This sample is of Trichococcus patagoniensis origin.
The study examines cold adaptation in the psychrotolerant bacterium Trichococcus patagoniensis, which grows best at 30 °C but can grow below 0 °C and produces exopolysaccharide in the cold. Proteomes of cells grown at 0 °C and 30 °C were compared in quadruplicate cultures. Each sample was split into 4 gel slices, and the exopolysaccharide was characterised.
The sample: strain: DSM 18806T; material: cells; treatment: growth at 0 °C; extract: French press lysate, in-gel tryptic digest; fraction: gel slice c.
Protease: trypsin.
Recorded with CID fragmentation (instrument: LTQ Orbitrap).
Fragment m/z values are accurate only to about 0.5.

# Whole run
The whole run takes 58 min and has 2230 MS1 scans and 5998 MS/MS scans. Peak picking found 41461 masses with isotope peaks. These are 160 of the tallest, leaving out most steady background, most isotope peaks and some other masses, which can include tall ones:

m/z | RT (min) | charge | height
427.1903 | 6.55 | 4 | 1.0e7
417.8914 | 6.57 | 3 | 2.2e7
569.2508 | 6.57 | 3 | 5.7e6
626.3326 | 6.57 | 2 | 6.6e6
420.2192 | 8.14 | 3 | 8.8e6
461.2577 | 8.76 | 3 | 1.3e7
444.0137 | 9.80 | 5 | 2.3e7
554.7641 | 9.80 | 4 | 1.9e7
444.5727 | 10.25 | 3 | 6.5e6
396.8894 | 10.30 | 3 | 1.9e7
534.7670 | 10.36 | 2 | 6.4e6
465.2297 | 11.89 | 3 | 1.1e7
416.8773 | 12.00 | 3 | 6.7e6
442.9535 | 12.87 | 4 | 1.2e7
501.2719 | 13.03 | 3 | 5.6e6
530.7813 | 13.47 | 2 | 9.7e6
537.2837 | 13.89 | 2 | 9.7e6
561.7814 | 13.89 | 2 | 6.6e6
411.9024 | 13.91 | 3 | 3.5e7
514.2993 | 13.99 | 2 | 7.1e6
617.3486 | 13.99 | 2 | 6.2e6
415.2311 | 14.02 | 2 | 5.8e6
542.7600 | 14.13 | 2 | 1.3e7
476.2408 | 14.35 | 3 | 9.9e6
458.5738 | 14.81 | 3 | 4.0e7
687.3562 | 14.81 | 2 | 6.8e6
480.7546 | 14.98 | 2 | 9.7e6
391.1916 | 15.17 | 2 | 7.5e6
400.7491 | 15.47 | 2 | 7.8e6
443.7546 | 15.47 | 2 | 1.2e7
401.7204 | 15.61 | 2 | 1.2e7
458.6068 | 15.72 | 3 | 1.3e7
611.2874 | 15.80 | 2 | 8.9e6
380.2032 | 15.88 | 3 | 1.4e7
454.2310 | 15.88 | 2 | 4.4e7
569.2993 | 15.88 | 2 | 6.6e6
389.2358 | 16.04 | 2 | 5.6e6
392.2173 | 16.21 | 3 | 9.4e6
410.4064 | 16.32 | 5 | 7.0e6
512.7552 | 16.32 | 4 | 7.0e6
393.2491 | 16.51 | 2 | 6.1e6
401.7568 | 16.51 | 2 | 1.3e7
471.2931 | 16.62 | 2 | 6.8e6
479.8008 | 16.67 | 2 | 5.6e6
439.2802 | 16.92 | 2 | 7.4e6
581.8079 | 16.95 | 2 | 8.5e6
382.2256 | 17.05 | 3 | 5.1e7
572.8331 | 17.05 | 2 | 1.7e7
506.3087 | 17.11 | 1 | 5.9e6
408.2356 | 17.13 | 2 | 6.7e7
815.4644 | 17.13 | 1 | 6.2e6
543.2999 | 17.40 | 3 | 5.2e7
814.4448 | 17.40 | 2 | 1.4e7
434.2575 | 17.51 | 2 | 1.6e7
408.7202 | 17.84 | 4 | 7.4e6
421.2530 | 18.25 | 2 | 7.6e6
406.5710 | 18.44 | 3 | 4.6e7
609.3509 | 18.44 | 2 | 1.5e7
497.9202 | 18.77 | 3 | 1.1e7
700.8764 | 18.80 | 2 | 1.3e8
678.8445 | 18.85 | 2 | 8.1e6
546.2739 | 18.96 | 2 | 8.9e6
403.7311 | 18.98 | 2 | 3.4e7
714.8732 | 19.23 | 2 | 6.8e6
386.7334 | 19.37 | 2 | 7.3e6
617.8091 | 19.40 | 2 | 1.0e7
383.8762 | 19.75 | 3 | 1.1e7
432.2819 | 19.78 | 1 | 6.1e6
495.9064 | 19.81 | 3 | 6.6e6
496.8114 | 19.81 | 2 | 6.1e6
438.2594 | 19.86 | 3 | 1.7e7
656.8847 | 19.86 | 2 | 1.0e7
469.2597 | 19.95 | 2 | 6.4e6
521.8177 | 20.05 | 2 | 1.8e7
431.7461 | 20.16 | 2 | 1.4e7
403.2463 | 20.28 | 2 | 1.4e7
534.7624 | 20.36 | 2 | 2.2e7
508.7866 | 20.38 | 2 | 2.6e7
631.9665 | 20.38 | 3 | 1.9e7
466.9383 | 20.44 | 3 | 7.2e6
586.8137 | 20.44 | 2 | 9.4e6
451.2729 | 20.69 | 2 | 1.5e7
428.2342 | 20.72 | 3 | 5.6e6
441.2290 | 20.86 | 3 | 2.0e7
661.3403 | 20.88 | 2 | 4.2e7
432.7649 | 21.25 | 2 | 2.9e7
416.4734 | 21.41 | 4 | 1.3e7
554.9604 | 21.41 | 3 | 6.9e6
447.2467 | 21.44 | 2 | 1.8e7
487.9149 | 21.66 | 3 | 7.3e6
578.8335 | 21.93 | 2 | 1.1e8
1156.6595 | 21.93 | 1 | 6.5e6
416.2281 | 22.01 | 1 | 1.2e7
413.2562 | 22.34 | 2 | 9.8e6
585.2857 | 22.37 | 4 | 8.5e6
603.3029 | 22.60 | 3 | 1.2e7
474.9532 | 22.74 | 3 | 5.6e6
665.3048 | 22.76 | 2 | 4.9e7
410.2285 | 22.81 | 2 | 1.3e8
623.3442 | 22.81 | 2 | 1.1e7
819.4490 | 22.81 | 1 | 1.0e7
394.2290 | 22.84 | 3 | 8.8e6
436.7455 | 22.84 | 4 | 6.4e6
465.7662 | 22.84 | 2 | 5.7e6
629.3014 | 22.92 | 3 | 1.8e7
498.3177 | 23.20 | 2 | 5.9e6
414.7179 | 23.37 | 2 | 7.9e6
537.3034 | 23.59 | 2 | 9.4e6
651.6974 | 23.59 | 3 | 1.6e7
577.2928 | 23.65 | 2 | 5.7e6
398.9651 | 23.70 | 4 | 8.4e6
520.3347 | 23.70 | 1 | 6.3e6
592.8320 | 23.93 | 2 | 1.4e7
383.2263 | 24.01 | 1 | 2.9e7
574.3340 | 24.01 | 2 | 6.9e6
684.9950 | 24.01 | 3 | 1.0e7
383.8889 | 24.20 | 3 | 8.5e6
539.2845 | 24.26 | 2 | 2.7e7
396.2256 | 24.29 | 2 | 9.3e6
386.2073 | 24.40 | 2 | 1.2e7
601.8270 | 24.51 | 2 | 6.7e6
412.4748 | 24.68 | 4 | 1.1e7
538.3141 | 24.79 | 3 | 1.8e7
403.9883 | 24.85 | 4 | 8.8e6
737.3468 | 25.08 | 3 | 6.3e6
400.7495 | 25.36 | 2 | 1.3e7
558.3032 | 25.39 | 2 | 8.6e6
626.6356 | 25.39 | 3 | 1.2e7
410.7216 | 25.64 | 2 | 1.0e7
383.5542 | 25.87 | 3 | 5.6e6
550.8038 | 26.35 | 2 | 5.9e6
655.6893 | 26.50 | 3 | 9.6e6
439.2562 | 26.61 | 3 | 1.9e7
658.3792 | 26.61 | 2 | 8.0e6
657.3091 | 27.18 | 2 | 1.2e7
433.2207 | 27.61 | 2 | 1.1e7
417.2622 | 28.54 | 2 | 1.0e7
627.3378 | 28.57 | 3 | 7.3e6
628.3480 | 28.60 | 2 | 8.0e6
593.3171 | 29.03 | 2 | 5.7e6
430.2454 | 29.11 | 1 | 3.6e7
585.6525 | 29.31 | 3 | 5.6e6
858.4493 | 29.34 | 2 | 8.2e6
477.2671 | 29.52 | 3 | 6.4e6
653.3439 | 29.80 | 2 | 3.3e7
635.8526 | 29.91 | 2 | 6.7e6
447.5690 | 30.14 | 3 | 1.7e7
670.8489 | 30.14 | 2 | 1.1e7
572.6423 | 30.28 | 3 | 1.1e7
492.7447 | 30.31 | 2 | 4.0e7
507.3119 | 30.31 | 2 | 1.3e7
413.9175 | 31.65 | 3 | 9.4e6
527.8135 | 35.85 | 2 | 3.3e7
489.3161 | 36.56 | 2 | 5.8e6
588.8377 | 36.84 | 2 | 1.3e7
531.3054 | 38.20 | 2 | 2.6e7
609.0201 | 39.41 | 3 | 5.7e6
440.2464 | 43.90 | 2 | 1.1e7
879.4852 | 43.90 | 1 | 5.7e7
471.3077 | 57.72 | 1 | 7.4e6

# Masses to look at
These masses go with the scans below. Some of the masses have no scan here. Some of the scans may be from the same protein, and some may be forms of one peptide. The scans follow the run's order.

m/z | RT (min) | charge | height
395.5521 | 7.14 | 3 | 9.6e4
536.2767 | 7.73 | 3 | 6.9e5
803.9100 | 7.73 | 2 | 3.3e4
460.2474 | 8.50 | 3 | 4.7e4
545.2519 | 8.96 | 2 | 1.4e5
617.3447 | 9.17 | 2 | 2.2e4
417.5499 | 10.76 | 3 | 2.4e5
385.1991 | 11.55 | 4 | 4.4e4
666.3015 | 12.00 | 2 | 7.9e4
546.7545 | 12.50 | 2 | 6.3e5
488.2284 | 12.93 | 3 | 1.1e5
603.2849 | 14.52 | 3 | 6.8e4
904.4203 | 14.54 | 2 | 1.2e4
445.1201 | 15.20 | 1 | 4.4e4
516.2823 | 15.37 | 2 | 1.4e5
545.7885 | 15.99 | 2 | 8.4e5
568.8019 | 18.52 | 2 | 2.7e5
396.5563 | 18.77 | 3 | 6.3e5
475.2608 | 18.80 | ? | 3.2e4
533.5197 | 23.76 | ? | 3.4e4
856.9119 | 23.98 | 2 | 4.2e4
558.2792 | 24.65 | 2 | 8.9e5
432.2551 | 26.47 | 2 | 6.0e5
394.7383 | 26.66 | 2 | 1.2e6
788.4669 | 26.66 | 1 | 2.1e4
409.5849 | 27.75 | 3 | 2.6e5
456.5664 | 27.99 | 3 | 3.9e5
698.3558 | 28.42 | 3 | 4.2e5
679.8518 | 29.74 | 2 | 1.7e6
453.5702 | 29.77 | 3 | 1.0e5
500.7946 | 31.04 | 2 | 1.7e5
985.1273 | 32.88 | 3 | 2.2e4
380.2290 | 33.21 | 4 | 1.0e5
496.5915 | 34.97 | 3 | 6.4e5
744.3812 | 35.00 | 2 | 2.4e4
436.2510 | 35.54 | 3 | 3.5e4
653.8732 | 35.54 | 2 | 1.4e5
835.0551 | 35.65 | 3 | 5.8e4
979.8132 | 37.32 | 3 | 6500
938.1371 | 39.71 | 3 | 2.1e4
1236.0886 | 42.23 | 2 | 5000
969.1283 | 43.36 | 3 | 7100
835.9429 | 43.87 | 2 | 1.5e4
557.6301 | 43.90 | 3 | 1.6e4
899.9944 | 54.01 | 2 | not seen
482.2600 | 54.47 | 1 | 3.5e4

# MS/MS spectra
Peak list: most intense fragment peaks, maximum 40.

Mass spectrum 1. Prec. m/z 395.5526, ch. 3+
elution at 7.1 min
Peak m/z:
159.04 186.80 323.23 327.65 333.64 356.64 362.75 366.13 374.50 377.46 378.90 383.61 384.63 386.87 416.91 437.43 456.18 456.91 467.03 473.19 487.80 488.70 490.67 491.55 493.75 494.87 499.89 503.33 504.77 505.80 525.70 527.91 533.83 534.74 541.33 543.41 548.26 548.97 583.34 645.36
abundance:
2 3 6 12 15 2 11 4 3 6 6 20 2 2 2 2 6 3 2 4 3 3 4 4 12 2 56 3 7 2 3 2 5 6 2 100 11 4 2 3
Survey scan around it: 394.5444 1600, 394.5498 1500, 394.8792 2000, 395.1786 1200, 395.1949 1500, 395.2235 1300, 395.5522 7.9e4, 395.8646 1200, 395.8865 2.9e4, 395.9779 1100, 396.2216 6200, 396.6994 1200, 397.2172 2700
Best candidate: VSSHEAASKIR
Match probability: 0.99
Protein: Regulatory protein RecX (recX, A0A2T5IQG1)
Peak annotations: y4 503.33 | y6 645.36 | y6++ 323.23 | y8++ 456.18 | y9++ 499.89 | y9+++ 333.64 | y10++ 543.41 | y10+++ 362.75 | y9-H2O+++ 327.65 | a2 159.04

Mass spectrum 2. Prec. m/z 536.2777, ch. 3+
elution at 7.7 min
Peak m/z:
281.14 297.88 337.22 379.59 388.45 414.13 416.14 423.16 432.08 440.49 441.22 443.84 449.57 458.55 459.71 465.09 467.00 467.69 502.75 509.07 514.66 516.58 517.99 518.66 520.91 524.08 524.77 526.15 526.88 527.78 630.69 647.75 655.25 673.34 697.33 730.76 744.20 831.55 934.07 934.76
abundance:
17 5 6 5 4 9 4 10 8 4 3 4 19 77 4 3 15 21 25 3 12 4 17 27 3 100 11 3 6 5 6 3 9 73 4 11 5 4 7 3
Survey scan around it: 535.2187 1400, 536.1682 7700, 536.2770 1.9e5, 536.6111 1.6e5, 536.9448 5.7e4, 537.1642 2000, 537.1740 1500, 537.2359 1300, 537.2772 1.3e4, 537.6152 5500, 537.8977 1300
Best candidate: M[Oxidation]AKPASSSSAPTQTVK
Match probability: 0.99
Protein: Membrane protein insertase YidC (yidC, A0A2T5ILF0)
Peak annotations: y6 673.34 | y6++ 337.22 | y7 744.20 | b8++ 388.45 | b9++ 432.08 | b10 934.07 | b10++ 467.69 | y6-H2O 655.25 | b9-H2O++ 423.16 | b10-H2O++ 458.55 | b15++ or y15++ 730.76

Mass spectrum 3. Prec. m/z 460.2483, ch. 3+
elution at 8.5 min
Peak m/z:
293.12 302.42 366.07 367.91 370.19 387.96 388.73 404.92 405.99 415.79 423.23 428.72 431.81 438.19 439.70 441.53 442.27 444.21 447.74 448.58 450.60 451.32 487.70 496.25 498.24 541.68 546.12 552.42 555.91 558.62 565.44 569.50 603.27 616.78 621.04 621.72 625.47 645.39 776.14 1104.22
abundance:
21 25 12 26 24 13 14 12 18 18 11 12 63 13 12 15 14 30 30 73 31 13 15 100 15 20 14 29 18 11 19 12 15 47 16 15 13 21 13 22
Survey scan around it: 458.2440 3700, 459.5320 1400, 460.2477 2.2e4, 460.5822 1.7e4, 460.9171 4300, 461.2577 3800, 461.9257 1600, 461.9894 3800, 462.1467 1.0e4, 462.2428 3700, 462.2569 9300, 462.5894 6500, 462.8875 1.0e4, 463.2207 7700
Best candidate: HIHSQMQEIKK
Match probability: 0.99
Protein: GTPase HflX (hflX, A0A2T5IKH8)
Peak annotations: y5 645.39 | y6++ 388.73 | y10++ 621.72 | b5 603.27 | b6++ 367.91 | b7++ 431.81 | b10++ 616.78 | y9-H2O++ 555.91 | b5-H2O++ 293.12 | b5++ or y7+++ 302.42 | b3-H2O or y3-H2O 370.19 | y8++ or b8++ 496.25

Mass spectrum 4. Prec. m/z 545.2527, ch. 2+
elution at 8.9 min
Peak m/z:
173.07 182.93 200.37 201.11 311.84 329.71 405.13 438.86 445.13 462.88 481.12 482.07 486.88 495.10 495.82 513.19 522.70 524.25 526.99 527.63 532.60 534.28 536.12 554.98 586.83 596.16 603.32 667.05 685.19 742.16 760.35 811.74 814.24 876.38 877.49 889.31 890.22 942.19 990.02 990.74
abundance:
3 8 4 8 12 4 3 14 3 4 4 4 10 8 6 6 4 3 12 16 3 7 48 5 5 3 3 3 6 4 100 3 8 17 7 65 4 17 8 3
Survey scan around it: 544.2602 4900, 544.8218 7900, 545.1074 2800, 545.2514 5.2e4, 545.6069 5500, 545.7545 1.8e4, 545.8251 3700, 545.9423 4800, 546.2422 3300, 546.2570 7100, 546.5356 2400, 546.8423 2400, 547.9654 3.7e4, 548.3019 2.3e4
Best candidate: VTEPEEEKE
Match probability: 0.99
Protein: Carbohydrate ABC transporter substrate-binding protein (CUT1 family) (C8U37_104100, A0A2T5INT0)
Peak annotations: y3 405.13 | y4 534.28 | y6 760.35 | y7 889.31 | y7++ 445.13 | y8++ 495.82 | b2 201.11 | b6 685.19 | b7 814.24 | b8 942.19 | y6-H2O 742.16 | y8-H2O++ 486.88 | b2-H2O 182.93 | b3-H2O 311.84 | a2 173.07 | prec-H2O++ 536.12 | y7 isotope 890.22

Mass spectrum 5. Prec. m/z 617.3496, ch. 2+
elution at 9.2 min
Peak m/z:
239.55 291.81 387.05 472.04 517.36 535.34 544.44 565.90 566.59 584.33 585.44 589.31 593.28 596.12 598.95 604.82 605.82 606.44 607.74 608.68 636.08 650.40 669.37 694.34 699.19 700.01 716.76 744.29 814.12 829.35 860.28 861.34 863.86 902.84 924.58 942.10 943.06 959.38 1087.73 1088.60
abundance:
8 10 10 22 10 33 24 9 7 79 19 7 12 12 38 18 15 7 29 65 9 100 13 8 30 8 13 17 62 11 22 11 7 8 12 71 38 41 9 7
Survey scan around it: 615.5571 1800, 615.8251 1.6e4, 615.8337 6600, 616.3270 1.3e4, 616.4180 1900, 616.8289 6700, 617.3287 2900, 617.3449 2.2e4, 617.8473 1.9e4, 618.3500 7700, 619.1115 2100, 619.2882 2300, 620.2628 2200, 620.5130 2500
Best candidate: YKKDDPIVQK
Match probability: 0.99
Protein: Putative NBD/HSP70 family sugar kinase (C8U37_104106, A0A2T5INT3)
Peak annotations: y5 584.33 | y6 699.19 | y7 814.12 | y8 942.10 | b2 291.81 | b4 535.34 | b5 650.40 | b7 860.28 | b8 959.38 | b9++ 544.44 | prec-H2O++ 608.68 | y5 isotope 585.44 | y6 isotope 700.01 | b7 isotope 861.34 | y8 isotope 943.06

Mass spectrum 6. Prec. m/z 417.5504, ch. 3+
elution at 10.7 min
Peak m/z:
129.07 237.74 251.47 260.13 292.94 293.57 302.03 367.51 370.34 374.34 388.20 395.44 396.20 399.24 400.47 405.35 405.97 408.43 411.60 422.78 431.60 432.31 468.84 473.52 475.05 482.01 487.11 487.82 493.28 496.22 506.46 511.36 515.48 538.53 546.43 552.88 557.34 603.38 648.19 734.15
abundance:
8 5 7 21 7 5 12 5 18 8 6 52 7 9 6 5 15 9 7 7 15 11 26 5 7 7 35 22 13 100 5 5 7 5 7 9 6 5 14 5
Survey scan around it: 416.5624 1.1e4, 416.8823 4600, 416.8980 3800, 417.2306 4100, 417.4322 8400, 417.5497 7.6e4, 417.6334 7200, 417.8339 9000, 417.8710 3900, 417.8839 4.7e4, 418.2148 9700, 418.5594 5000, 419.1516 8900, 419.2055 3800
Relative to scan 3, this peptide measures about 128.09 Da lighter. The peaks in common include that scan's b5, b6++ and b7++. Moved by the same mass, divided by the ion's charge: that scan's b10++ to 552.88 (b9++ here), y10++ to 557.34 (y9++ here).
Best candidate: HIHSQMQEIK
Match probability: 0.99
Protein: GTPase HflX (hflX, A0A2T5IKH8)
Peak annotations: y2 260.13 | y5 648.19 | y7++ 432.31 | y9++ 557.34 | b3 388.20 | b4 475.05 | b5 603.38 | b5++ 302.03 | b6 734.15 | b6++ 367.51 | b7++ 431.60 | b8++ 496.22 | b9++ 552.88 | y1-H2O 129.07 | b8-H2O++ 487.11 | prec-H2O+++ 411.60

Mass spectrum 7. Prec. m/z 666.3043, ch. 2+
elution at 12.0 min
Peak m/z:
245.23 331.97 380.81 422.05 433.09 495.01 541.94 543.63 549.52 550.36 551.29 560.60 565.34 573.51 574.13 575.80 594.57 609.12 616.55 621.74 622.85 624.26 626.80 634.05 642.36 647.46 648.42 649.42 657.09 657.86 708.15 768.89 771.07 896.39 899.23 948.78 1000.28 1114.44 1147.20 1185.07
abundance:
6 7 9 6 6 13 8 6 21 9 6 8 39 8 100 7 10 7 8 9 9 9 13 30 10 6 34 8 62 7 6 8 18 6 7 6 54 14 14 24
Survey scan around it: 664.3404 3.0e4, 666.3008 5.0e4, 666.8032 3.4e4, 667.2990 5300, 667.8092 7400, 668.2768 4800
Best candidate: AIM[Oxidation]TQM[Oxidation]ENYAK
Match probability: 0.99
Protein: DegV family protein with EDD domain (C8U37_103182, A0A2T5IPP2)
Peak annotations: y3 380.81 | y4 495.01 | y5 624.26 | y6 771.07 | y7 899.23 | y8 1000.28 | y9 1147.20 | y9++ 574.13 | b3 331.97 | b4 433.09 | b6 708.15 | b9 1114.44 | b10 1185.07 | y10-H2O++ 621.74 | prec-H2O++ 657.09

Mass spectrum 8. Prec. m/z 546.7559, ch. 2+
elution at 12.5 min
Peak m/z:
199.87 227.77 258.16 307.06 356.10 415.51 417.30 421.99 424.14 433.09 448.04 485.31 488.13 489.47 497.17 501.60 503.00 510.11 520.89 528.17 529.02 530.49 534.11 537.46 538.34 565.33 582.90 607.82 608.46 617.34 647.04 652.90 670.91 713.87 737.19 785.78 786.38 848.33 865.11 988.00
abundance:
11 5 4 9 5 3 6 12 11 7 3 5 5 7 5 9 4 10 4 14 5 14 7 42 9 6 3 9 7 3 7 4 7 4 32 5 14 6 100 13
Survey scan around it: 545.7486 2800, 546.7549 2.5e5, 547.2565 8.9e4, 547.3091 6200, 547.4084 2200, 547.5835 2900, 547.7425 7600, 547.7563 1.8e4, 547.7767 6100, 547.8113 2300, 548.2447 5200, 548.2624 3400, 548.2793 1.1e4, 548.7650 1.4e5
Best candidate: NIQESVDC[Carbamidomethyl]K
Match probability: 0.99
Protein: GTPase HflX (hflX, A0A2T5IKH8)
Peak annotations: y2 307.06 | y3 421.99 | y6 737.19 | y7 865.11 | y7++ 433.09 | b3 356.10 | b7 786.38 | y4-H2O 503.00 | y7-NH3 848.33 | y7-H2O++ 424.14 | a2 199.87 | prec-H2O++ 537.46

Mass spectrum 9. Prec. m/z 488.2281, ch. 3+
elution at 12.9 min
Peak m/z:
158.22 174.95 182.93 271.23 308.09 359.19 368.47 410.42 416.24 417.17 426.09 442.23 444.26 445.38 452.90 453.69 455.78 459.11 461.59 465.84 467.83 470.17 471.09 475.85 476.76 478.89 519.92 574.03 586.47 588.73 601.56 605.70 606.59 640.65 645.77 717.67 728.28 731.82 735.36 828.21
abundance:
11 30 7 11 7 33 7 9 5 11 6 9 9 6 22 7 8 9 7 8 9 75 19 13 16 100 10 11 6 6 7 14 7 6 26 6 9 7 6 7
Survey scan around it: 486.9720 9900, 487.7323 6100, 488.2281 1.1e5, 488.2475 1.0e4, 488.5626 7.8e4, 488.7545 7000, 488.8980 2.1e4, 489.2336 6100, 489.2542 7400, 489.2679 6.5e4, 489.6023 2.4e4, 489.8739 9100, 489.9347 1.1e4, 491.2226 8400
Best candidate: TADRNQDNMEIR
Match probability: 0.95
Protein: Putative aminopeptidase FrvX (C8U37_10184, A0A2T5IQZ8)
Peak annotations: y1 174.95 | y3 417.17 | y10++ 645.77 | b4 444.26 | b4-H2O 426.09 | a4 416.24

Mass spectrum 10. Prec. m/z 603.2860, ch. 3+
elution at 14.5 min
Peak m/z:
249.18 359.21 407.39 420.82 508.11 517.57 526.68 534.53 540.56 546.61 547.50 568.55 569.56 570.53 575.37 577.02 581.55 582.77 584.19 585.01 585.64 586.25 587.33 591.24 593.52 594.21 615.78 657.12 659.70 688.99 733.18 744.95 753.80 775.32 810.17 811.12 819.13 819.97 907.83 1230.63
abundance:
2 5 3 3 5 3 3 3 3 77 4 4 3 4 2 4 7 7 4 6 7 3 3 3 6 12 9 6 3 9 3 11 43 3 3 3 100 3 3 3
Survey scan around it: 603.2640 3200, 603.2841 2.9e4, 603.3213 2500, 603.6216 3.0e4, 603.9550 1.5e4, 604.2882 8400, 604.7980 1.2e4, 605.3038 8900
Best candidate: AVMEM[Oxidation]SQTTHSVVM[Oxidation]PK
Match probability: 0.90
Protein: Carbohydrate ABC transporter substrate-binding protein (CUT1 family) (C8U37_104100, A0A2T5INT0)
Peak annotations: y7++ 407.39 | y11 1230.63 | y11++ 615.78 | y12++ 688.99 | y13++ 753.80 | y14++ 819.13 | y14+++ 546.61 | b12++ 659.70 | y13-H2O++ 744.95 | b7-H2O 775.32

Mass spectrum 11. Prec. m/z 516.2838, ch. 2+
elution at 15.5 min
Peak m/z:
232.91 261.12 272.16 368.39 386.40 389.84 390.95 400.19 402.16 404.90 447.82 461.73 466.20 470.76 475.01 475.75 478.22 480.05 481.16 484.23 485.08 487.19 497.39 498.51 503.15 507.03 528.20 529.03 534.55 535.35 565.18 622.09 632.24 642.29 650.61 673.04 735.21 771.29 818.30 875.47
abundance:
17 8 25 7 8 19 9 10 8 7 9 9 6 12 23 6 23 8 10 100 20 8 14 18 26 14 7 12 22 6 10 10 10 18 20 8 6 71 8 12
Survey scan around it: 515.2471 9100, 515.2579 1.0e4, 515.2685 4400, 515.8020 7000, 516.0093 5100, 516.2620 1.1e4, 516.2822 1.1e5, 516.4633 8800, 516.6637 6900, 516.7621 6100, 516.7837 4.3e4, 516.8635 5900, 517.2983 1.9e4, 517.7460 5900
Best candidate: M[Oxidation]IEIEKPR
Match probability: 0.99
Protein: DNA-directed RNA polymerase subunit alpha (rpoA, A0A2T5IP77)
Peak annotations: y2 272.16 | y3 400.19 | y5 642.29 | y6 771.29 | y6++ 386.40 | b2 261.12 | b4 503.15 | b5 632.24 | a2 232.91 | prec-H2O++ 507.03

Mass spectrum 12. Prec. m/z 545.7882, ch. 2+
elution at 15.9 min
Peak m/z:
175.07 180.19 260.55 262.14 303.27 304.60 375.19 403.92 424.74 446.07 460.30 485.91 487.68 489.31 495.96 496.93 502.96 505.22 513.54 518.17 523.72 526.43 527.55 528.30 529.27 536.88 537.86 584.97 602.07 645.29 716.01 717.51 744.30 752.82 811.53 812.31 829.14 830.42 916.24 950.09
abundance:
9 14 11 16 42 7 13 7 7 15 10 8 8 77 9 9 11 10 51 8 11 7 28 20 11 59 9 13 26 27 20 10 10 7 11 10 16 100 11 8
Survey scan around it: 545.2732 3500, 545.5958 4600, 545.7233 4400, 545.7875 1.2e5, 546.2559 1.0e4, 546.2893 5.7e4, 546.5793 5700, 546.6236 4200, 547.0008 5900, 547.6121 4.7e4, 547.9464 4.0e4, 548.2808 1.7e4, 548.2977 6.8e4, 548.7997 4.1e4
Best candidate: LM[Oxidation]GQGVNLSR
Match probability: 0.99
Protein: GTPase HflX (hflX, A0A2T5IKH8)
Peak annotations: y1 175.07 | y2 262.14 | y3 375.19 | y6 645.29 | y8 830.42 | b4 446.07 | b5 502.96 | b6 602.07 | b7 716.01 | b8 829.14 | b9 916.24 | b5-NH3 485.91 | y4 or y9++ 489.31 | prec-H2O++ 536.88

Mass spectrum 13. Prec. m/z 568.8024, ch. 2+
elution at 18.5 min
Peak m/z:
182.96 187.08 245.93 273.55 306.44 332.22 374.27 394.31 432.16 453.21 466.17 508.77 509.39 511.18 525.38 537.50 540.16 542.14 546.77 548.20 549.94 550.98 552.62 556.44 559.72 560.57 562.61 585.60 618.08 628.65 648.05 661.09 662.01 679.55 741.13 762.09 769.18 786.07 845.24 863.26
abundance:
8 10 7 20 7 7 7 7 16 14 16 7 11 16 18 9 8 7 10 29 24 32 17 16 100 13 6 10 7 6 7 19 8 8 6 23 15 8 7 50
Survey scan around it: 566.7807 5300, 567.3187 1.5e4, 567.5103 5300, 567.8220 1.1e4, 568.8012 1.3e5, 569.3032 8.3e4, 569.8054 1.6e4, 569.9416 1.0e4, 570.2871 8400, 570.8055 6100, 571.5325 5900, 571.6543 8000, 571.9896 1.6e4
Best candidate: SWTTLSEKGK
Match probability: 0.95
Protein: Carbohydrate ABC transporter substrate-binding protein (CUT1 family) (C8U37_104100, A0A2T5INT0)
Peak annotations: y3 332.22 | y5 548.20 | y6 661.09 | y7 762.09 | y8 863.26 | y8++ 432.16 | y9++ 525.38 | y8-H2O 845.24 | a2 245.93 | a6 648.05 | prec-H2O++ 559.72 | y6 isotope 662.01

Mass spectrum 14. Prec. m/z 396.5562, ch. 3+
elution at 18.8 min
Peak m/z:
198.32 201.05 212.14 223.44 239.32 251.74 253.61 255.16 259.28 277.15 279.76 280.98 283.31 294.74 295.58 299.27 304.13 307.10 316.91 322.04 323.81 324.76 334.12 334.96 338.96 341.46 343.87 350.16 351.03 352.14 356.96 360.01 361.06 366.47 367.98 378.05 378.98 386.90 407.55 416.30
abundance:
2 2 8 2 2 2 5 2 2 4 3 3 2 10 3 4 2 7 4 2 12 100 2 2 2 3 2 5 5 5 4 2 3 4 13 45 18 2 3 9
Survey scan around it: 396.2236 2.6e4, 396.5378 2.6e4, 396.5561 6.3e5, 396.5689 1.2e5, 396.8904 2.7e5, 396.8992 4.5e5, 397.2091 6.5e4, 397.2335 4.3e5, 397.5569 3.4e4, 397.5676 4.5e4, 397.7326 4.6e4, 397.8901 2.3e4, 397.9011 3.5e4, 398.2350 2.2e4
Best candidate: unknown

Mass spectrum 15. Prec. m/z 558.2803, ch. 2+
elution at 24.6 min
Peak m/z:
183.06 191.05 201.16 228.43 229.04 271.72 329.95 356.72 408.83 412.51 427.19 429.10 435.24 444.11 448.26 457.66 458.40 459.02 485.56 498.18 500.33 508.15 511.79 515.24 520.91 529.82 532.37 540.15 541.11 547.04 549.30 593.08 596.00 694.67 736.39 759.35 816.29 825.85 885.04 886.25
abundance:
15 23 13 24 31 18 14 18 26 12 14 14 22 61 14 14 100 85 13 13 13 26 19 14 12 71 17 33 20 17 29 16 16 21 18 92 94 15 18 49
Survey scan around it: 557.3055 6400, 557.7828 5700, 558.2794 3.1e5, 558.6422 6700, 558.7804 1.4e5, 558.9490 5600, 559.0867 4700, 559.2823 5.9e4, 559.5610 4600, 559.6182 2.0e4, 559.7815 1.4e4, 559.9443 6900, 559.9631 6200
Best candidate: DLAGPDFQPR
Match probability: 0.99
Protein: GTPase HflX (hflX, A0A2T5IKH8)
Peak annotations: y4 547.04 | y6 759.35 | y7 816.29 | y7++ 408.83 | y8++ 444.11 | b2 229.04 | a2 201.16 | prec-H2O++ 549.30

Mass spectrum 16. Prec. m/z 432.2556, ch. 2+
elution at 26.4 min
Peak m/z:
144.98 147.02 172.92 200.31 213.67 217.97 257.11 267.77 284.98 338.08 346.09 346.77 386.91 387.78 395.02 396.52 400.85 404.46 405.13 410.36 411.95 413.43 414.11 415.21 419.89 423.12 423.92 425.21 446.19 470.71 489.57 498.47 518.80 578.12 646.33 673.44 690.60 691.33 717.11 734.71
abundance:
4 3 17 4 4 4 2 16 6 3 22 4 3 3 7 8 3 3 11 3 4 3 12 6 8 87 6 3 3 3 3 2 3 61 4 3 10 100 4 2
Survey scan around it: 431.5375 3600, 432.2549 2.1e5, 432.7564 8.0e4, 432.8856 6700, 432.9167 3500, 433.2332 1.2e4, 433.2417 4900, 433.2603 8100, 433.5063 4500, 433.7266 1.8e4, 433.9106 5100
Best candidate: ATLFGGVAK
Match probability: 0.99
Protein: Putative NBD/HSP70 family sugar kinase (C8U37_104106, A0A2T5INT3)
Peak annotations: y1 147.02 | y2 217.97 | y6 578.12 | y7 691.33 | y7++ 346.09 | b2 172.92 | b7 646.33 | b8 717.11 | y5-NH3 414.11 | b3-H2O 267.77 | a2 144.98 | a4 405.13 | prec-H2O++ 423.12

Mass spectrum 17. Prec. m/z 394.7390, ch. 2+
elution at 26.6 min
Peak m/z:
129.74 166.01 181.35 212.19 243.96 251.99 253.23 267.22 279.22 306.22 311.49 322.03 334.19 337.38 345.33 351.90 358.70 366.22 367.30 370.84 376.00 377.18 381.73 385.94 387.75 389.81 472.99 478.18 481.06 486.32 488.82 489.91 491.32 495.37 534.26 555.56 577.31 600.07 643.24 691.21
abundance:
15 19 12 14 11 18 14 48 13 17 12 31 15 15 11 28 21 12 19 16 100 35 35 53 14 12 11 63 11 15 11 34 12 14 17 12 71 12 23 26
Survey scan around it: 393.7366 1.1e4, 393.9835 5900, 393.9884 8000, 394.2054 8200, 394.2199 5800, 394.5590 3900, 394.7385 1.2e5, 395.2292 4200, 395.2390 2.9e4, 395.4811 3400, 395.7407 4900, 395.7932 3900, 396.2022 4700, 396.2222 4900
Best candidate: PNVALFK
Match probability: 0.95
Protein: Large ribosomal subunit protein uL4 (rplD, A0A2T5IP90)
Peak annotations: y4 478.18 | y5 577.31 | y6 691.21 | b2 212.19 | b5 495.37 | prec-H2O++ 385.94

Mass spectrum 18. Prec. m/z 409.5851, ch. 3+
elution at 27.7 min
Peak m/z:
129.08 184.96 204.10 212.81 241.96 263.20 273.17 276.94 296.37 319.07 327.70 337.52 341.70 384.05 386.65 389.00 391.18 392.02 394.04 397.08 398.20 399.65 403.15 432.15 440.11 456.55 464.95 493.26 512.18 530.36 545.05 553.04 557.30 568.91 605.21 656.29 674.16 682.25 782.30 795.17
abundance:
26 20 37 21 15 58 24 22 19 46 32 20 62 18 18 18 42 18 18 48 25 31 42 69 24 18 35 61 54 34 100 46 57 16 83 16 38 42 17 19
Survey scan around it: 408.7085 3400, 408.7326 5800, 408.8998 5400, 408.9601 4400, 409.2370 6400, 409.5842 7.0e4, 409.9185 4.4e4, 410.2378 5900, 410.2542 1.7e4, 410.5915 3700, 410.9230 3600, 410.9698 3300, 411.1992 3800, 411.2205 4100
Best candidate: IKPTIELIDGK
Match probability: 0.99
Protein: DegV family protein with EDD domain (C8U37_103182, A0A2T5IPP2)
Peak annotations: y2 204.10 | y3 319.07 | y4 432.15 | y5 545.05 | y5++ 273.17 | y6 674.16 | y6++ 337.52 | y7++ 394.04 | y9++ 493.26 | y10++ 557.30 | b2 241.96 | b4 440.11 | b5 553.04 | b5++ 276.94 | b6 682.25 | b6++ 341.70 | b7 795.17 | b9++ 512.18 | y1-H2O 129.08 | b7-H2O++ 389.00

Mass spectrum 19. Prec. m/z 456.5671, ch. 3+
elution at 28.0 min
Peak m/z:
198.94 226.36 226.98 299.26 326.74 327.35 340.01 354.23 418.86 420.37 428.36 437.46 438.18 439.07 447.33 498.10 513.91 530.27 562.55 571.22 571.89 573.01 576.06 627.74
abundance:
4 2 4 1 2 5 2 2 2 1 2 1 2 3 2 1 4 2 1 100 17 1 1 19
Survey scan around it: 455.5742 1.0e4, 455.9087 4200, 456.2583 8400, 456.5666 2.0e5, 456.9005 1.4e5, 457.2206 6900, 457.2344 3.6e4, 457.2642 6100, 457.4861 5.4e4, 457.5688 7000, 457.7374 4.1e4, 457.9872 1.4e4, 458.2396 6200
Best candidate: LLDDELIHEDR
Match probability: 0.90
Protein: Putative NBD/HSP70 family sugar kinase (C8U37_104106, A0A2T5INT3)
Peak annotations: y8++ 513.91 | y9++ 571.22 | y10++ 627.74 | b2 226.98 | y7-H2O++ 447.33

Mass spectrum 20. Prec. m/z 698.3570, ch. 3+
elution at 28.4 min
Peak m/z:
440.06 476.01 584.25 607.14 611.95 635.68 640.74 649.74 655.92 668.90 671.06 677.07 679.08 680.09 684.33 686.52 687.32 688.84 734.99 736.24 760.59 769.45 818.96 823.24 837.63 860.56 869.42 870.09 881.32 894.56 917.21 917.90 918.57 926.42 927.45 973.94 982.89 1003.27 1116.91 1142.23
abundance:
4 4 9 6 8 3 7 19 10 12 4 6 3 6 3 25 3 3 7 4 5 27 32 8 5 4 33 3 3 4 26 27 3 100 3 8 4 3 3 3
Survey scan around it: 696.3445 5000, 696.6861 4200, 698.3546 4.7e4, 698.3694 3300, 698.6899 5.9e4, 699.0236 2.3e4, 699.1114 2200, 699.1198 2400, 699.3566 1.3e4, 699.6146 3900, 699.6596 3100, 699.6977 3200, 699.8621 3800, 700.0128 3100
Best candidate: AGINTVQELTDKSEAEM[Oxidation]IK
Match probability: 0.99
Protein: DNA-directed RNA polymerase subunit alpha (rpoA, A0A2T5IP77)
Peak annotations: y5 607.14 | y6 736.24 | y7 823.24 | y10++ 584.25 | y11++ 640.74 | y13++ 769.45 | y14++ 818.96 | y15++ 869.42 | y17++ 982.89 | y17+++ 655.92 | b7 684.33 | b12++ 635.68 | b5-NH3 440.06 | y18-H2O+++ or y18-NH3+++ 668.90 | b17++ or y16-H2O++ 917.21 | b9 or y16++ 926.42

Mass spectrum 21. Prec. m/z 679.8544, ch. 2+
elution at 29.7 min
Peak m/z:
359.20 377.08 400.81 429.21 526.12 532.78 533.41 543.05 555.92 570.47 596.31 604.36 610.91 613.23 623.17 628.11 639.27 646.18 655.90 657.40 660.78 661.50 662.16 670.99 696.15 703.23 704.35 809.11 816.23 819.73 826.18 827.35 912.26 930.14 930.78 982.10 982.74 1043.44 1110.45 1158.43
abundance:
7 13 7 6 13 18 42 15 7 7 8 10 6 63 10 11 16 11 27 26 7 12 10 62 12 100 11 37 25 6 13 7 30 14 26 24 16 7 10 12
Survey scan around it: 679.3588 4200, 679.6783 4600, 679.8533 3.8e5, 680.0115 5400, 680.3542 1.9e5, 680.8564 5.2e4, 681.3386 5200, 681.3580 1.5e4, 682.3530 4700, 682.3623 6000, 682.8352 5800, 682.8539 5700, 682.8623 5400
Best candidate: LSDLNLGLRQDD
Match probability: 0.99
Protein: DNA-directed RNA polymerase subunit alpha (rpoA, A0A2T5IP77)
Peak annotations: y3 377.08 | y4 533.41 | y5 646.18 | y6 703.23 | y7 816.23 | y8 930.14 | y9 1043.44 | y10 1158.43 | y11++ 623.17 | b4 429.21 | b5 543.05 | b8 826.18 | b10 1110.45 | b10++ 555.92 | b11++ 613.23 | b5-NH3 526.12 | b6-NH3 639.27 | b7-NH3 696.15 | y5-H2O or a6 628.11 | prec-H2O++ 670.99 | y6 isotope 704.35 | b8 isotope 827.35

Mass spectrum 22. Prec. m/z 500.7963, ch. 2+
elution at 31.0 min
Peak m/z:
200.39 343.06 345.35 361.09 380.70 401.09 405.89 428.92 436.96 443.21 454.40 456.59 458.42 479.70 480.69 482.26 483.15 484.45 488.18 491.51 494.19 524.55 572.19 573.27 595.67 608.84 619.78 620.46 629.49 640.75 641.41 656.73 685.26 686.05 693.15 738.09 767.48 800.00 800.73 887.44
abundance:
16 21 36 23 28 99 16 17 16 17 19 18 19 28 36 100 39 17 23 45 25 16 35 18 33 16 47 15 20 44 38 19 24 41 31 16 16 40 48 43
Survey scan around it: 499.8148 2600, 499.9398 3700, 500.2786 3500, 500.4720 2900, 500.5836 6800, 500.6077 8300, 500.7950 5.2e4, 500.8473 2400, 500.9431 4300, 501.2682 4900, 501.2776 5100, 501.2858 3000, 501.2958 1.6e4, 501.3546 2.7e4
Relative to scan 21, this peptide measures about 358.12 Da lighter. Moved by the same mass: scan 21's y6 to 345.35 (y3 here), y7 to 458.42 (y4 here), y8 to 572.19 (y5 here), y9 to 685.26 (y6 here).
Best candidate: LSDLNLGLR
Match probability: 0.99
Protein: DNA-directed RNA polymerase subunit alpha (rpoA, A0A2T5IP77)
Peak annotations: y3 345.35 | y4 458.42 | y5 572.19 | y6 685.26 | y8 887.44 | prec-H2O++ 491.51

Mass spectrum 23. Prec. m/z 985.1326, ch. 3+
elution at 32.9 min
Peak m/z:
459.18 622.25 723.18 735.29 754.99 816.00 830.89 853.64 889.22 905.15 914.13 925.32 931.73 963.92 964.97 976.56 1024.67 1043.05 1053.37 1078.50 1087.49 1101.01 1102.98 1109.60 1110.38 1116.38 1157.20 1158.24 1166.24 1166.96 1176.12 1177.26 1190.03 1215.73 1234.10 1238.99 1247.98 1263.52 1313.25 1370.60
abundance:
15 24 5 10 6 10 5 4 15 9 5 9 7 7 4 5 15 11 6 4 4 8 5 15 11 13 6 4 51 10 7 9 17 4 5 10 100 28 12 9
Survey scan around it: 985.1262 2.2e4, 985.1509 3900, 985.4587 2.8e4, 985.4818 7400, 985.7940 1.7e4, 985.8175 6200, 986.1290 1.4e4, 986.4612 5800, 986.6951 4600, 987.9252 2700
Best candidate: AAADVFM[Dioxidation]MPHDQVGQM[Oxidation]AEAGLLYPNTK
Match probability: 0.45
Close rivals: AAADVFMM[Dioxidation]PHDQVGQM[Oxidation]AEAGLLYPNTK - 0.45
The doubt is over which residue is modified.
Protein: Carbohydrate ABC transporter substrate-binding protein (CUT1 family) (C8U37_104100, A0A2T5INT0)
Peak annotations, assuming the first: y4 459.18 | y5 622.25 | y6 735.29 | y8 905.15 | y9 976.56 | y14++ 754.99 | y19++ 1043.05 | y21++ 1190.03 | y22++ 1263.52 | y23++ 1313.25 | y24++ 1370.60 | y24+++ 914.13 | b13++ 723.18 | b15++ 816.00 | b16++ 889.22 | b17++ 925.32 | b19++ 1024.67 | b20++ 1053.37 | b22++ 1166.24 | b23++ 1247.98 | y10-H2O 1087.49 | b21-H2O++ 1101.01 | b23-H2O++ 1238.99

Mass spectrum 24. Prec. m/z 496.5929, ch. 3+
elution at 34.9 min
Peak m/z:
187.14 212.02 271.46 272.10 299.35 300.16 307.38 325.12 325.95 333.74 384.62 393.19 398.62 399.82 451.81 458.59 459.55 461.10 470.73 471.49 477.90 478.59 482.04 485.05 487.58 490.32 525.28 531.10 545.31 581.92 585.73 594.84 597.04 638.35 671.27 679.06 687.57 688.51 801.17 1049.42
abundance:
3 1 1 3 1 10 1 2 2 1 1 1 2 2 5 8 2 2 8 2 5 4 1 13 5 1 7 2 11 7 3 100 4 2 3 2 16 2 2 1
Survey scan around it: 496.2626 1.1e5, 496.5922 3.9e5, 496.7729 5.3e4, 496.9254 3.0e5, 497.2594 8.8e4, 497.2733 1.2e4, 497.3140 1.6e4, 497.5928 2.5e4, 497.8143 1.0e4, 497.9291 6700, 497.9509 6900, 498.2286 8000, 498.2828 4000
Best candidate: LWVDTDHVEVFK
Match probability: 0.99
Protein: Carbohydrate ABC transporter substrate-binding protein (CUT1 family) (C8U37_104100, A0A2T5INT0)
Peak annotations: y8++ 487.58 | y9++ 545.31 | y10++ 594.84 | y11++ 687.57 | b2 300.16 | b11++ 671.27 | y10-H2O++ 585.73 | a2 272.10

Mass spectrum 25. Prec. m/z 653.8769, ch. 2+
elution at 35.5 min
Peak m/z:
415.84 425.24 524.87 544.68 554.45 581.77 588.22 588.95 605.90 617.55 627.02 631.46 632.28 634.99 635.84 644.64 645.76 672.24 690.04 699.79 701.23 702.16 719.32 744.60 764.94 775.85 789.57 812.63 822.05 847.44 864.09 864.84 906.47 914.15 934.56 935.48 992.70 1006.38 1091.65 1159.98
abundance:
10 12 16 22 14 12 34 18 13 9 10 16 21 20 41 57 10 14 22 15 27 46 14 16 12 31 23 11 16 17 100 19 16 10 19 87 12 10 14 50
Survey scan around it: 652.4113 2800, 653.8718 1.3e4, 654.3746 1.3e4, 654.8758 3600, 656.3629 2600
Best candidate: VSNAAYLGASLLK
Match probability: 0.99
Protein: DegV family protein with EDD domain (C8U37_103182, A0A2T5IPP2)
Peak annotations: y6 588.22 | y9 935.48 | y10 1006.38 | b7 719.32 | b9 847.44 | b10 934.56 | b5-H2O 425.24 | b7-H2O or y7 701.23 | prec-H2O++ 644.64

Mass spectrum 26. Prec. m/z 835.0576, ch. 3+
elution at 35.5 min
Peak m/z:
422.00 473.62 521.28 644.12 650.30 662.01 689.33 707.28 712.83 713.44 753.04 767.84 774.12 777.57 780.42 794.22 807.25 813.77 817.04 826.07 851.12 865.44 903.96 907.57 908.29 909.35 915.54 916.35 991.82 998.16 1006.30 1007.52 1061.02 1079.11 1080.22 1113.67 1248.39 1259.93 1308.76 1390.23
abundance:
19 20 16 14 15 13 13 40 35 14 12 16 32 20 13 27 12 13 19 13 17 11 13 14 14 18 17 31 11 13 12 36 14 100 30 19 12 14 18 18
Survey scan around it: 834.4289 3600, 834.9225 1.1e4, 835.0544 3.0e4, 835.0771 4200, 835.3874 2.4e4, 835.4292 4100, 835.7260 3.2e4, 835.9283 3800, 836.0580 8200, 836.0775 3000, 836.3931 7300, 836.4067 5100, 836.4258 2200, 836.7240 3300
Best candidate: ALGDNM[Oxidation]GVAAYPTIDFGSGEVQM[Oxidation]K
Match probability: 0.90
Protein: Carbohydrate ABC transporter substrate-binding protein (CUT1 family) (C8U37_104100, A0A2T5INT0)
Peak annotations: y3 422.00 | y4 521.28 | y5 650.30 | y6 707.28 | y7 794.22 | y8 851.12 | y9 998.16 | y13++ 712.83 | y16++ 865.44 | b8 774.12 | b10 916.35 | b11 1079.11 | b15++ 753.04 | b20++ 991.82 | b11 isotope 1080.22

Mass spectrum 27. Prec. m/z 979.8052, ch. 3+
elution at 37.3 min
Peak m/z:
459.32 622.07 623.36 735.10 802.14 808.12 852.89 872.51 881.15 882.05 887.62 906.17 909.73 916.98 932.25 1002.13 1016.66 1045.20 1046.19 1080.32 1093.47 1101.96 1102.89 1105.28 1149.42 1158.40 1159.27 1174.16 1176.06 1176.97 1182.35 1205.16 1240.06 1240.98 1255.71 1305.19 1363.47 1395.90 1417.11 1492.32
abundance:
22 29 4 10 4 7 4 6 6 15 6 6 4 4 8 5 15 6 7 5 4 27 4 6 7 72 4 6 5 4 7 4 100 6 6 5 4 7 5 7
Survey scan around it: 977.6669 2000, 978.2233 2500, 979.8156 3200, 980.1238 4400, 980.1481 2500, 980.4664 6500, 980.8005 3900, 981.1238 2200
Best candidate: AAADVFM[Oxidation]M[Oxidation]PHDQVGQMAEAGLLYPNTK
Match probability: 0.40
Close rivals: AAADVFM[Oxidation]MPHDQVGQM[Oxidation]AEAGLLYPNTK - 0.25; AAADVFMM[Oxidation]PHDQVGQM[Oxidation]AEAGLLYPNTK - 0.25
The doubt is over which residue is modified.
Protein: Carbohydrate ABC transporter substrate-binding protein (CUT1 family) (C8U37_104100, A0A2T5INT0)
Peak annotations, assuming the first: y4 459.32 | y5 622.07 | y6 735.10 | y10 1105.28 | y14 1492.32 | y23++ 1305.19 | y25+++ 932.25 | b16++ 881.15 | b17++ 916.98 | b19++ 1016.66 | b20++ 1045.20 | b21++ 1101.96 | b22++ 1158.40 | b23++ 1240.06 | b26++ 1395.90 | b22-H2O++ 1149.42

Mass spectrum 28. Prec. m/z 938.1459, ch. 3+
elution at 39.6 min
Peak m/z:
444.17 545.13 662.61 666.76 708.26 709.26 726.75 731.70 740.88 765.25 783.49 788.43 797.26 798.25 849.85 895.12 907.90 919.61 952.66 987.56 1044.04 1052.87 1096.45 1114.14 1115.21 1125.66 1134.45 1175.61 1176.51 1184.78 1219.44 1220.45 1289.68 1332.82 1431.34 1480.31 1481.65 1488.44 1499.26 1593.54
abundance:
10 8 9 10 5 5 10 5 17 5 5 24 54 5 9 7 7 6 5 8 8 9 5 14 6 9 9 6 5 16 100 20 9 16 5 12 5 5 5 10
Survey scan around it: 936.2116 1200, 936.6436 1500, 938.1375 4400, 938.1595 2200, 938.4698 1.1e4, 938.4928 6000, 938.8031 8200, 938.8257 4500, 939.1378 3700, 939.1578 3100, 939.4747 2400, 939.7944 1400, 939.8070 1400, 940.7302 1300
Best candidate: SEYNKTEDM[Oxidation]PIGVLPVDSIYTPISK
Match probability: 0.99
Protein: DNA-directed RNA polymerase subunit alpha (rpoA, A0A2T5IP77)
Peak annotations: y4 444.17 | y5 545.13 | y6 708.26 | y11 1219.44 | y12++ 666.76 | y14 1488.44 | y16++ 849.85 | b9 1114.14 | b11++ 662.61 | b13 1480.31 | b13++ 740.88 | b14 1593.54 | b14++ 797.26 | b16++ 895.12 | b17++ 952.66 | b19++ 1052.87 | b20++ 1134.45 | b21++ 1184.78 | b13-H2O++ 731.70 | b14-H2O++ 788.43 | b18-H2O++ 987.56 | b19-H2O++ 1044.04 | y23-H2O++ or b23++ 1289.68 | b9 isotope 1115.21 | y11 isotope 1220.45

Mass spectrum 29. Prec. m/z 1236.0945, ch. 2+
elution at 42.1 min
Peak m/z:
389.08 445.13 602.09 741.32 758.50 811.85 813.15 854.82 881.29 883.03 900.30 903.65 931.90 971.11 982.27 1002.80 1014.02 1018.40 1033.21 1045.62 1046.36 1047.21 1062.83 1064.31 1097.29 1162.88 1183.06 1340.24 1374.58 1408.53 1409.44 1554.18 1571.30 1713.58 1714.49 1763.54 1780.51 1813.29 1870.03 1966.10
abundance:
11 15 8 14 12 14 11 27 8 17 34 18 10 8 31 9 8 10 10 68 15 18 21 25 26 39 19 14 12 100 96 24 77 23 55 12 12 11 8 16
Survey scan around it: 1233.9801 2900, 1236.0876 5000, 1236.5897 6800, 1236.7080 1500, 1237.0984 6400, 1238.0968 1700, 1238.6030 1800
Best candidate: ALGDNMGVAAYPTIDFGSGEVQMK
Match probability: 0.90
Protein: Carbohydrate ABC transporter substrate-binding protein (CUT1 family) (C8U37_104100, A0A2T5INT0)
Peak annotations: y9 982.27 | y10 1097.29 | y13 1408.53 | y14 1571.30 | y16 1713.58 | y18 1870.03 | b6 602.09 | b10 900.30 | b14 1374.58 | b18 1780.51 | y3-NH3 389.08 | b8-NH3 741.32 | b10-NH3 883.03 | b11-NH3 1046.36 | b18-NH3 1763.54 | y13 isotope 1409.44

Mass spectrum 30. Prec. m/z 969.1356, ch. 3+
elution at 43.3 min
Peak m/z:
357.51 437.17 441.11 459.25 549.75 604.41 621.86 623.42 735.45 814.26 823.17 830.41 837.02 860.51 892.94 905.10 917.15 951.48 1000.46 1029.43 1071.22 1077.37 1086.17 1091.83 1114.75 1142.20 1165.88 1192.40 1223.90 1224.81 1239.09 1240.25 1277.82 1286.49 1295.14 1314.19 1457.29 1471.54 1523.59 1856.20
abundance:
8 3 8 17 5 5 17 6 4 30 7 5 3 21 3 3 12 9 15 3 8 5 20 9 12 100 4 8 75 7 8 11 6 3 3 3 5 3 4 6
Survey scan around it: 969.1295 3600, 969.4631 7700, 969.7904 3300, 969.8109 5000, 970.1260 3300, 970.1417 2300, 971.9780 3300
Best candidate: AAADVFMMPHDQVGQMAEAGLLYPNTK
Match probability: 0.90
Protein: Carbohydrate ABC transporter substrate-binding protein (CUT1 family) (C8U37_104100, A0A2T5INT0)
Peak annotations: y4 459.25 | y5 621.86 | y8 905.10 | y16++ 860.51 | y21++ 1165.88 | y22++ 1239.09 | b8 837.02 | b10 1071.22 | b12 1314.19 | b19++ 1000.46 | b20++ 1029.43 | b21++ 1086.17 | b22++ 1142.20 | b23++ 1223.90 | y4-H2O 441.11 | y7-H2O 830.41 | a12 1286.49 | y20-NH3++ or y20-H2O++ 1091.83

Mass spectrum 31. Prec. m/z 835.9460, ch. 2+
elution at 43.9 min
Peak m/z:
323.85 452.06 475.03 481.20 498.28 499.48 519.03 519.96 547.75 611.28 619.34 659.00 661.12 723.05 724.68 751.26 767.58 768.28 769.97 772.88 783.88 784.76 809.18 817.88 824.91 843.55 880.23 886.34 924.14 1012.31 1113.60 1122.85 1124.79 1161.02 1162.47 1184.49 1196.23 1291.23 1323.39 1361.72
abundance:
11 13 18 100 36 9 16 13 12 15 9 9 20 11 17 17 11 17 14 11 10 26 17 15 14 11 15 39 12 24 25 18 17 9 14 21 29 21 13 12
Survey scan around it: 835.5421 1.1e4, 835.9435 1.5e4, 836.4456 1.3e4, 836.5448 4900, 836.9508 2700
Best candidate: ENNEANILNAIISQK
Match probability: 0.90
Protein: Putative NBD/HSP70 family sugar kinase (C8U37_104106, A0A2T5INT3)
Peak annotations: y4 475.03 | y6 659.00 | y8 886.34 | y10 1113.60 | y11 1184.49 | b9 1012.31 | b11 1196.23 | b7-NH3 768.28 | b8-H2O 880.23

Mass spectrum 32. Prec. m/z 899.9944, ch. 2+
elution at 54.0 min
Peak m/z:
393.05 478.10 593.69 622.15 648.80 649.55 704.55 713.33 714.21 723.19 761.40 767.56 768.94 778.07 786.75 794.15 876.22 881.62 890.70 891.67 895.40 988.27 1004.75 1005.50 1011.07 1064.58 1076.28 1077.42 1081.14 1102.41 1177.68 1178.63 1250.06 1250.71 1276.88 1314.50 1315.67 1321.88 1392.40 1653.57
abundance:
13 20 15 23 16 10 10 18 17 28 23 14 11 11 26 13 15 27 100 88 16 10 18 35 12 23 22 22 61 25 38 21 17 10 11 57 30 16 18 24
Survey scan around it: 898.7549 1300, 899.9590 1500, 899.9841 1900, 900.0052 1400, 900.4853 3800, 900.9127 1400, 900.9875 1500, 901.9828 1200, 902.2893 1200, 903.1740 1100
Best candidate: LLEEHTAEDLVAAFLK
Match probability: 0.90
Protein: DEAD-box ATP-dependent RNA helicase CshA (cshA, A0A2T5IF61)
Peak annotations: y4 478.10 | y7 761.40 | y8 876.22 | y9 1005.50 | y10 1076.28 | y11 1177.68 | y12 1314.50 | y14++ 786.75 | b5 622.15 | b6 723.19 | b7 794.15 | b11 1250.71 | b13 1392.40 | y12-H2O++ 648.80 | y13-H2O++ 713.33 | prec-H2O++ 890.70 | y11 isotope 1178.63 | y12 isotope 1315.67

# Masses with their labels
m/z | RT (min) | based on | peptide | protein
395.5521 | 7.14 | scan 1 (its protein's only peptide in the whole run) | VSSHEAASKIR | recX (rests on one peptide)
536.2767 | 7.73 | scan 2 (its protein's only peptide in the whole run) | M[Oxidation]AKPASSSSAPTQTVK | yidC (rests on one peptide)
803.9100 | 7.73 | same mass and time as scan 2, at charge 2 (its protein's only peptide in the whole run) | M[Oxidation]AKPASSSSAPTQTVK | yidC (rests on one peptide)
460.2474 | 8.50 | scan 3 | HIHSQMQEIKK | hflX
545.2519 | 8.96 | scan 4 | VTEPEEEKE | Carbohydrate ABC transporter substrate-binding protein (CUT1 family) (A0A2T5INT0)
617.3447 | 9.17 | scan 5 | YKKDDPIVQK | Putative NBD/HSP70 family sugar kinase (A0A2T5INT3)
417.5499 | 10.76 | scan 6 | HIHSQMQEIK | hflX
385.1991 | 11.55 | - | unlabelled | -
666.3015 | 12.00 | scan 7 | AIM[Oxidation]TQM[Oxidation]ENYAK | DegV family protein with EDD domain (A0A2T5IPP2)
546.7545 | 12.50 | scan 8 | NIQESVDC[Carbamidomethyl]K | hflX
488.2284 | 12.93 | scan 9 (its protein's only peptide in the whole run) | TADRNQDNMEIR | Putative aminopeptidase FrvX (A0A2T5IQZ8) (rests on one peptide)
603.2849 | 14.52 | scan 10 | AVMEM[Oxidation]SQTTHSVVM[Oxidation]PK | Carbohydrate ABC transporter substrate-binding protein (CUT1 family) (A0A2T5INT0)
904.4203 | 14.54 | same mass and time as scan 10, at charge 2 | AVMEM[Oxidation]SQTTHSVVM[Oxidation]PK | Carbohydrate ABC transporter substrate-binding protein (CUT1 family) (A0A2T5INT0)
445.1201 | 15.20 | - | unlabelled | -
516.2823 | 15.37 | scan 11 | M[Oxidation]IEIEKPR | rpoA
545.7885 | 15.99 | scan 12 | LM[Oxidation]GQGVNLSR | hflX
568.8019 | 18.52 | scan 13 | SWTTLSEKGK | Carbohydrate ABC transporter substrate-binding protein (CUT1 family) (A0A2T5INT0)
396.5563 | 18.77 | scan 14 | unlabelled | -
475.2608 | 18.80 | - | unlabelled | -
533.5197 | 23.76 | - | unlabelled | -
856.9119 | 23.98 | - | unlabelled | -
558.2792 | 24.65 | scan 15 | DLAGPDFQPR | hflX
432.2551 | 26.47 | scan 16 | ATLFGGVAK | Putative NBD/HSP70 family sugar kinase (A0A2T5INT3)
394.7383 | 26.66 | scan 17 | PNVALFK | rplD
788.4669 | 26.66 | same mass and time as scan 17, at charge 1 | PNVALFK | rplD
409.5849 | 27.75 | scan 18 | IKPTIELIDGK | DegV family protein with EDD domain (A0A2T5IPP2)
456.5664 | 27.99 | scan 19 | LLDDELIHEDR | Putative NBD/HSP70 family sugar kinase (A0A2T5INT3)
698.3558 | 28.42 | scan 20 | AGINTVQELTDKSEAEM[Oxidation]IK | rpoA
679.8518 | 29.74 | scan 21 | LSDLNLGLRQDD | rpoA
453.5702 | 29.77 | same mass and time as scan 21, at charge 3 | LSDLNLGLRQDD | rpoA
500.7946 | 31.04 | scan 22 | LSDLNLGLR | rpoA
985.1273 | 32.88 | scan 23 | AAADVFM[Dioxidation]MPHDQVGQM[Oxidation]AEAGLLYPNTK (site uncertain) | Carbohydrate ABC transporter substrate-binding protein (CUT1 family) (A0A2T5INT0)
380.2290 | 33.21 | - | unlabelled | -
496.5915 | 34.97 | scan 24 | LWVDTDHVEVFK | Carbohydrate ABC transporter substrate-binding protein (CUT1 family) (A0A2T5INT0)
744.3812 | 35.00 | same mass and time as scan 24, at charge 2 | LWVDTDHVEVFK | Carbohydrate ABC transporter substrate-binding protein (CUT1 family) (A0A2T5INT0)
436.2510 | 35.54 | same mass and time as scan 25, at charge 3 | VSNAAYLGASLLK | DegV family protein with EDD domain (A0A2T5IPP2)
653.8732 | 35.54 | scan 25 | VSNAAYLGASLLK | DegV family protein with EDD domain (A0A2T5IPP2)
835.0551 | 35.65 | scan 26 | ALGDNM[Oxidation]GVAAYPTIDFGSGEVQM[Oxidation]K | Carbohydrate ABC transporter substrate-binding protein (CUT1 family) (A0A2T5INT0)
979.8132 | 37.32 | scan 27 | AAADVFM[Oxidation]M[Oxidation]PHDQVGQMAEAGLLYPNTK (site uncertain) | Carbohydrate ABC transporter substrate-binding protein (CUT1 family) (A0A2T5INT0)
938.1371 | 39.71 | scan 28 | SEYNKTEDM[Oxidation]PIGVLPVDSIYTPISK | rpoA
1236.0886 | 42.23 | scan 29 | ALGDNMGVAAYPTIDFGSGEVQMK | Carbohydrate ABC transporter substrate-binding protein (CUT1 family) (A0A2T5INT0)
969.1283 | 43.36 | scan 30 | AAADVFMMPHDQVGQMAEAGLLYPNTK | Carbohydrate ABC transporter substrate-binding protein (CUT1 family) (A0A2T5INT0)
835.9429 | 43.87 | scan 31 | ENNEANILNAIISQK | Putative NBD/HSP70 family sugar kinase (A0A2T5INT3)
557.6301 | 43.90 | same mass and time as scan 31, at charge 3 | ENNEANILNAIISQK | Putative NBD/HSP70 family sugar kinase (A0A2T5INT3)
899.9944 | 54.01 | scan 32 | LLEEHTAEDLVAAFLK | cshA
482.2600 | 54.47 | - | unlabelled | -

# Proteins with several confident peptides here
- Scans 3, 6, 8, 12 and 15: 5 peptides of GTPase HflX (hflX, A0A2T5IKH8). These scans cover residues 90-98, 135-144, 165-175 and 319-328 of its 419 residues.
- Scans 4, 10, 13, 23, 24, 26, 27, 29 and 30: 6 peptides of Carbohydrate ABC transporter substrate-binding protein (CUT1 family) (C8U37_104100, A0A2T5INT0). These scans cover residues 52-63, 98-124, 173-182, 273-296, 359-374 and 416-424 of its 424 residues.
- Scans 5, 16, 19 and 31: 4 peptides of Putative NBD/HSP70 family sugar kinase (C8U37_104106, A0A2T5INT3). These scans cover residues 10-24, 49-59, 286-295 and 360-368 of its 385 residues.
- Scans 7, 18 and 25: 3 peptides of DegV family protein with EDD domain (C8U37_103182, A0A2T5IPP2). These scans cover residues 174-197 and 241-251 of its 284 residues.
- Scans 11, 20, 21, 22 and 28: 5 peptides of DNA-directed RNA polymerase subunit alpha (rpoA, A0A2T5IP77). These scans cover residues 1-8, 151-175, 269-287 and 303-314 of its 314 residues.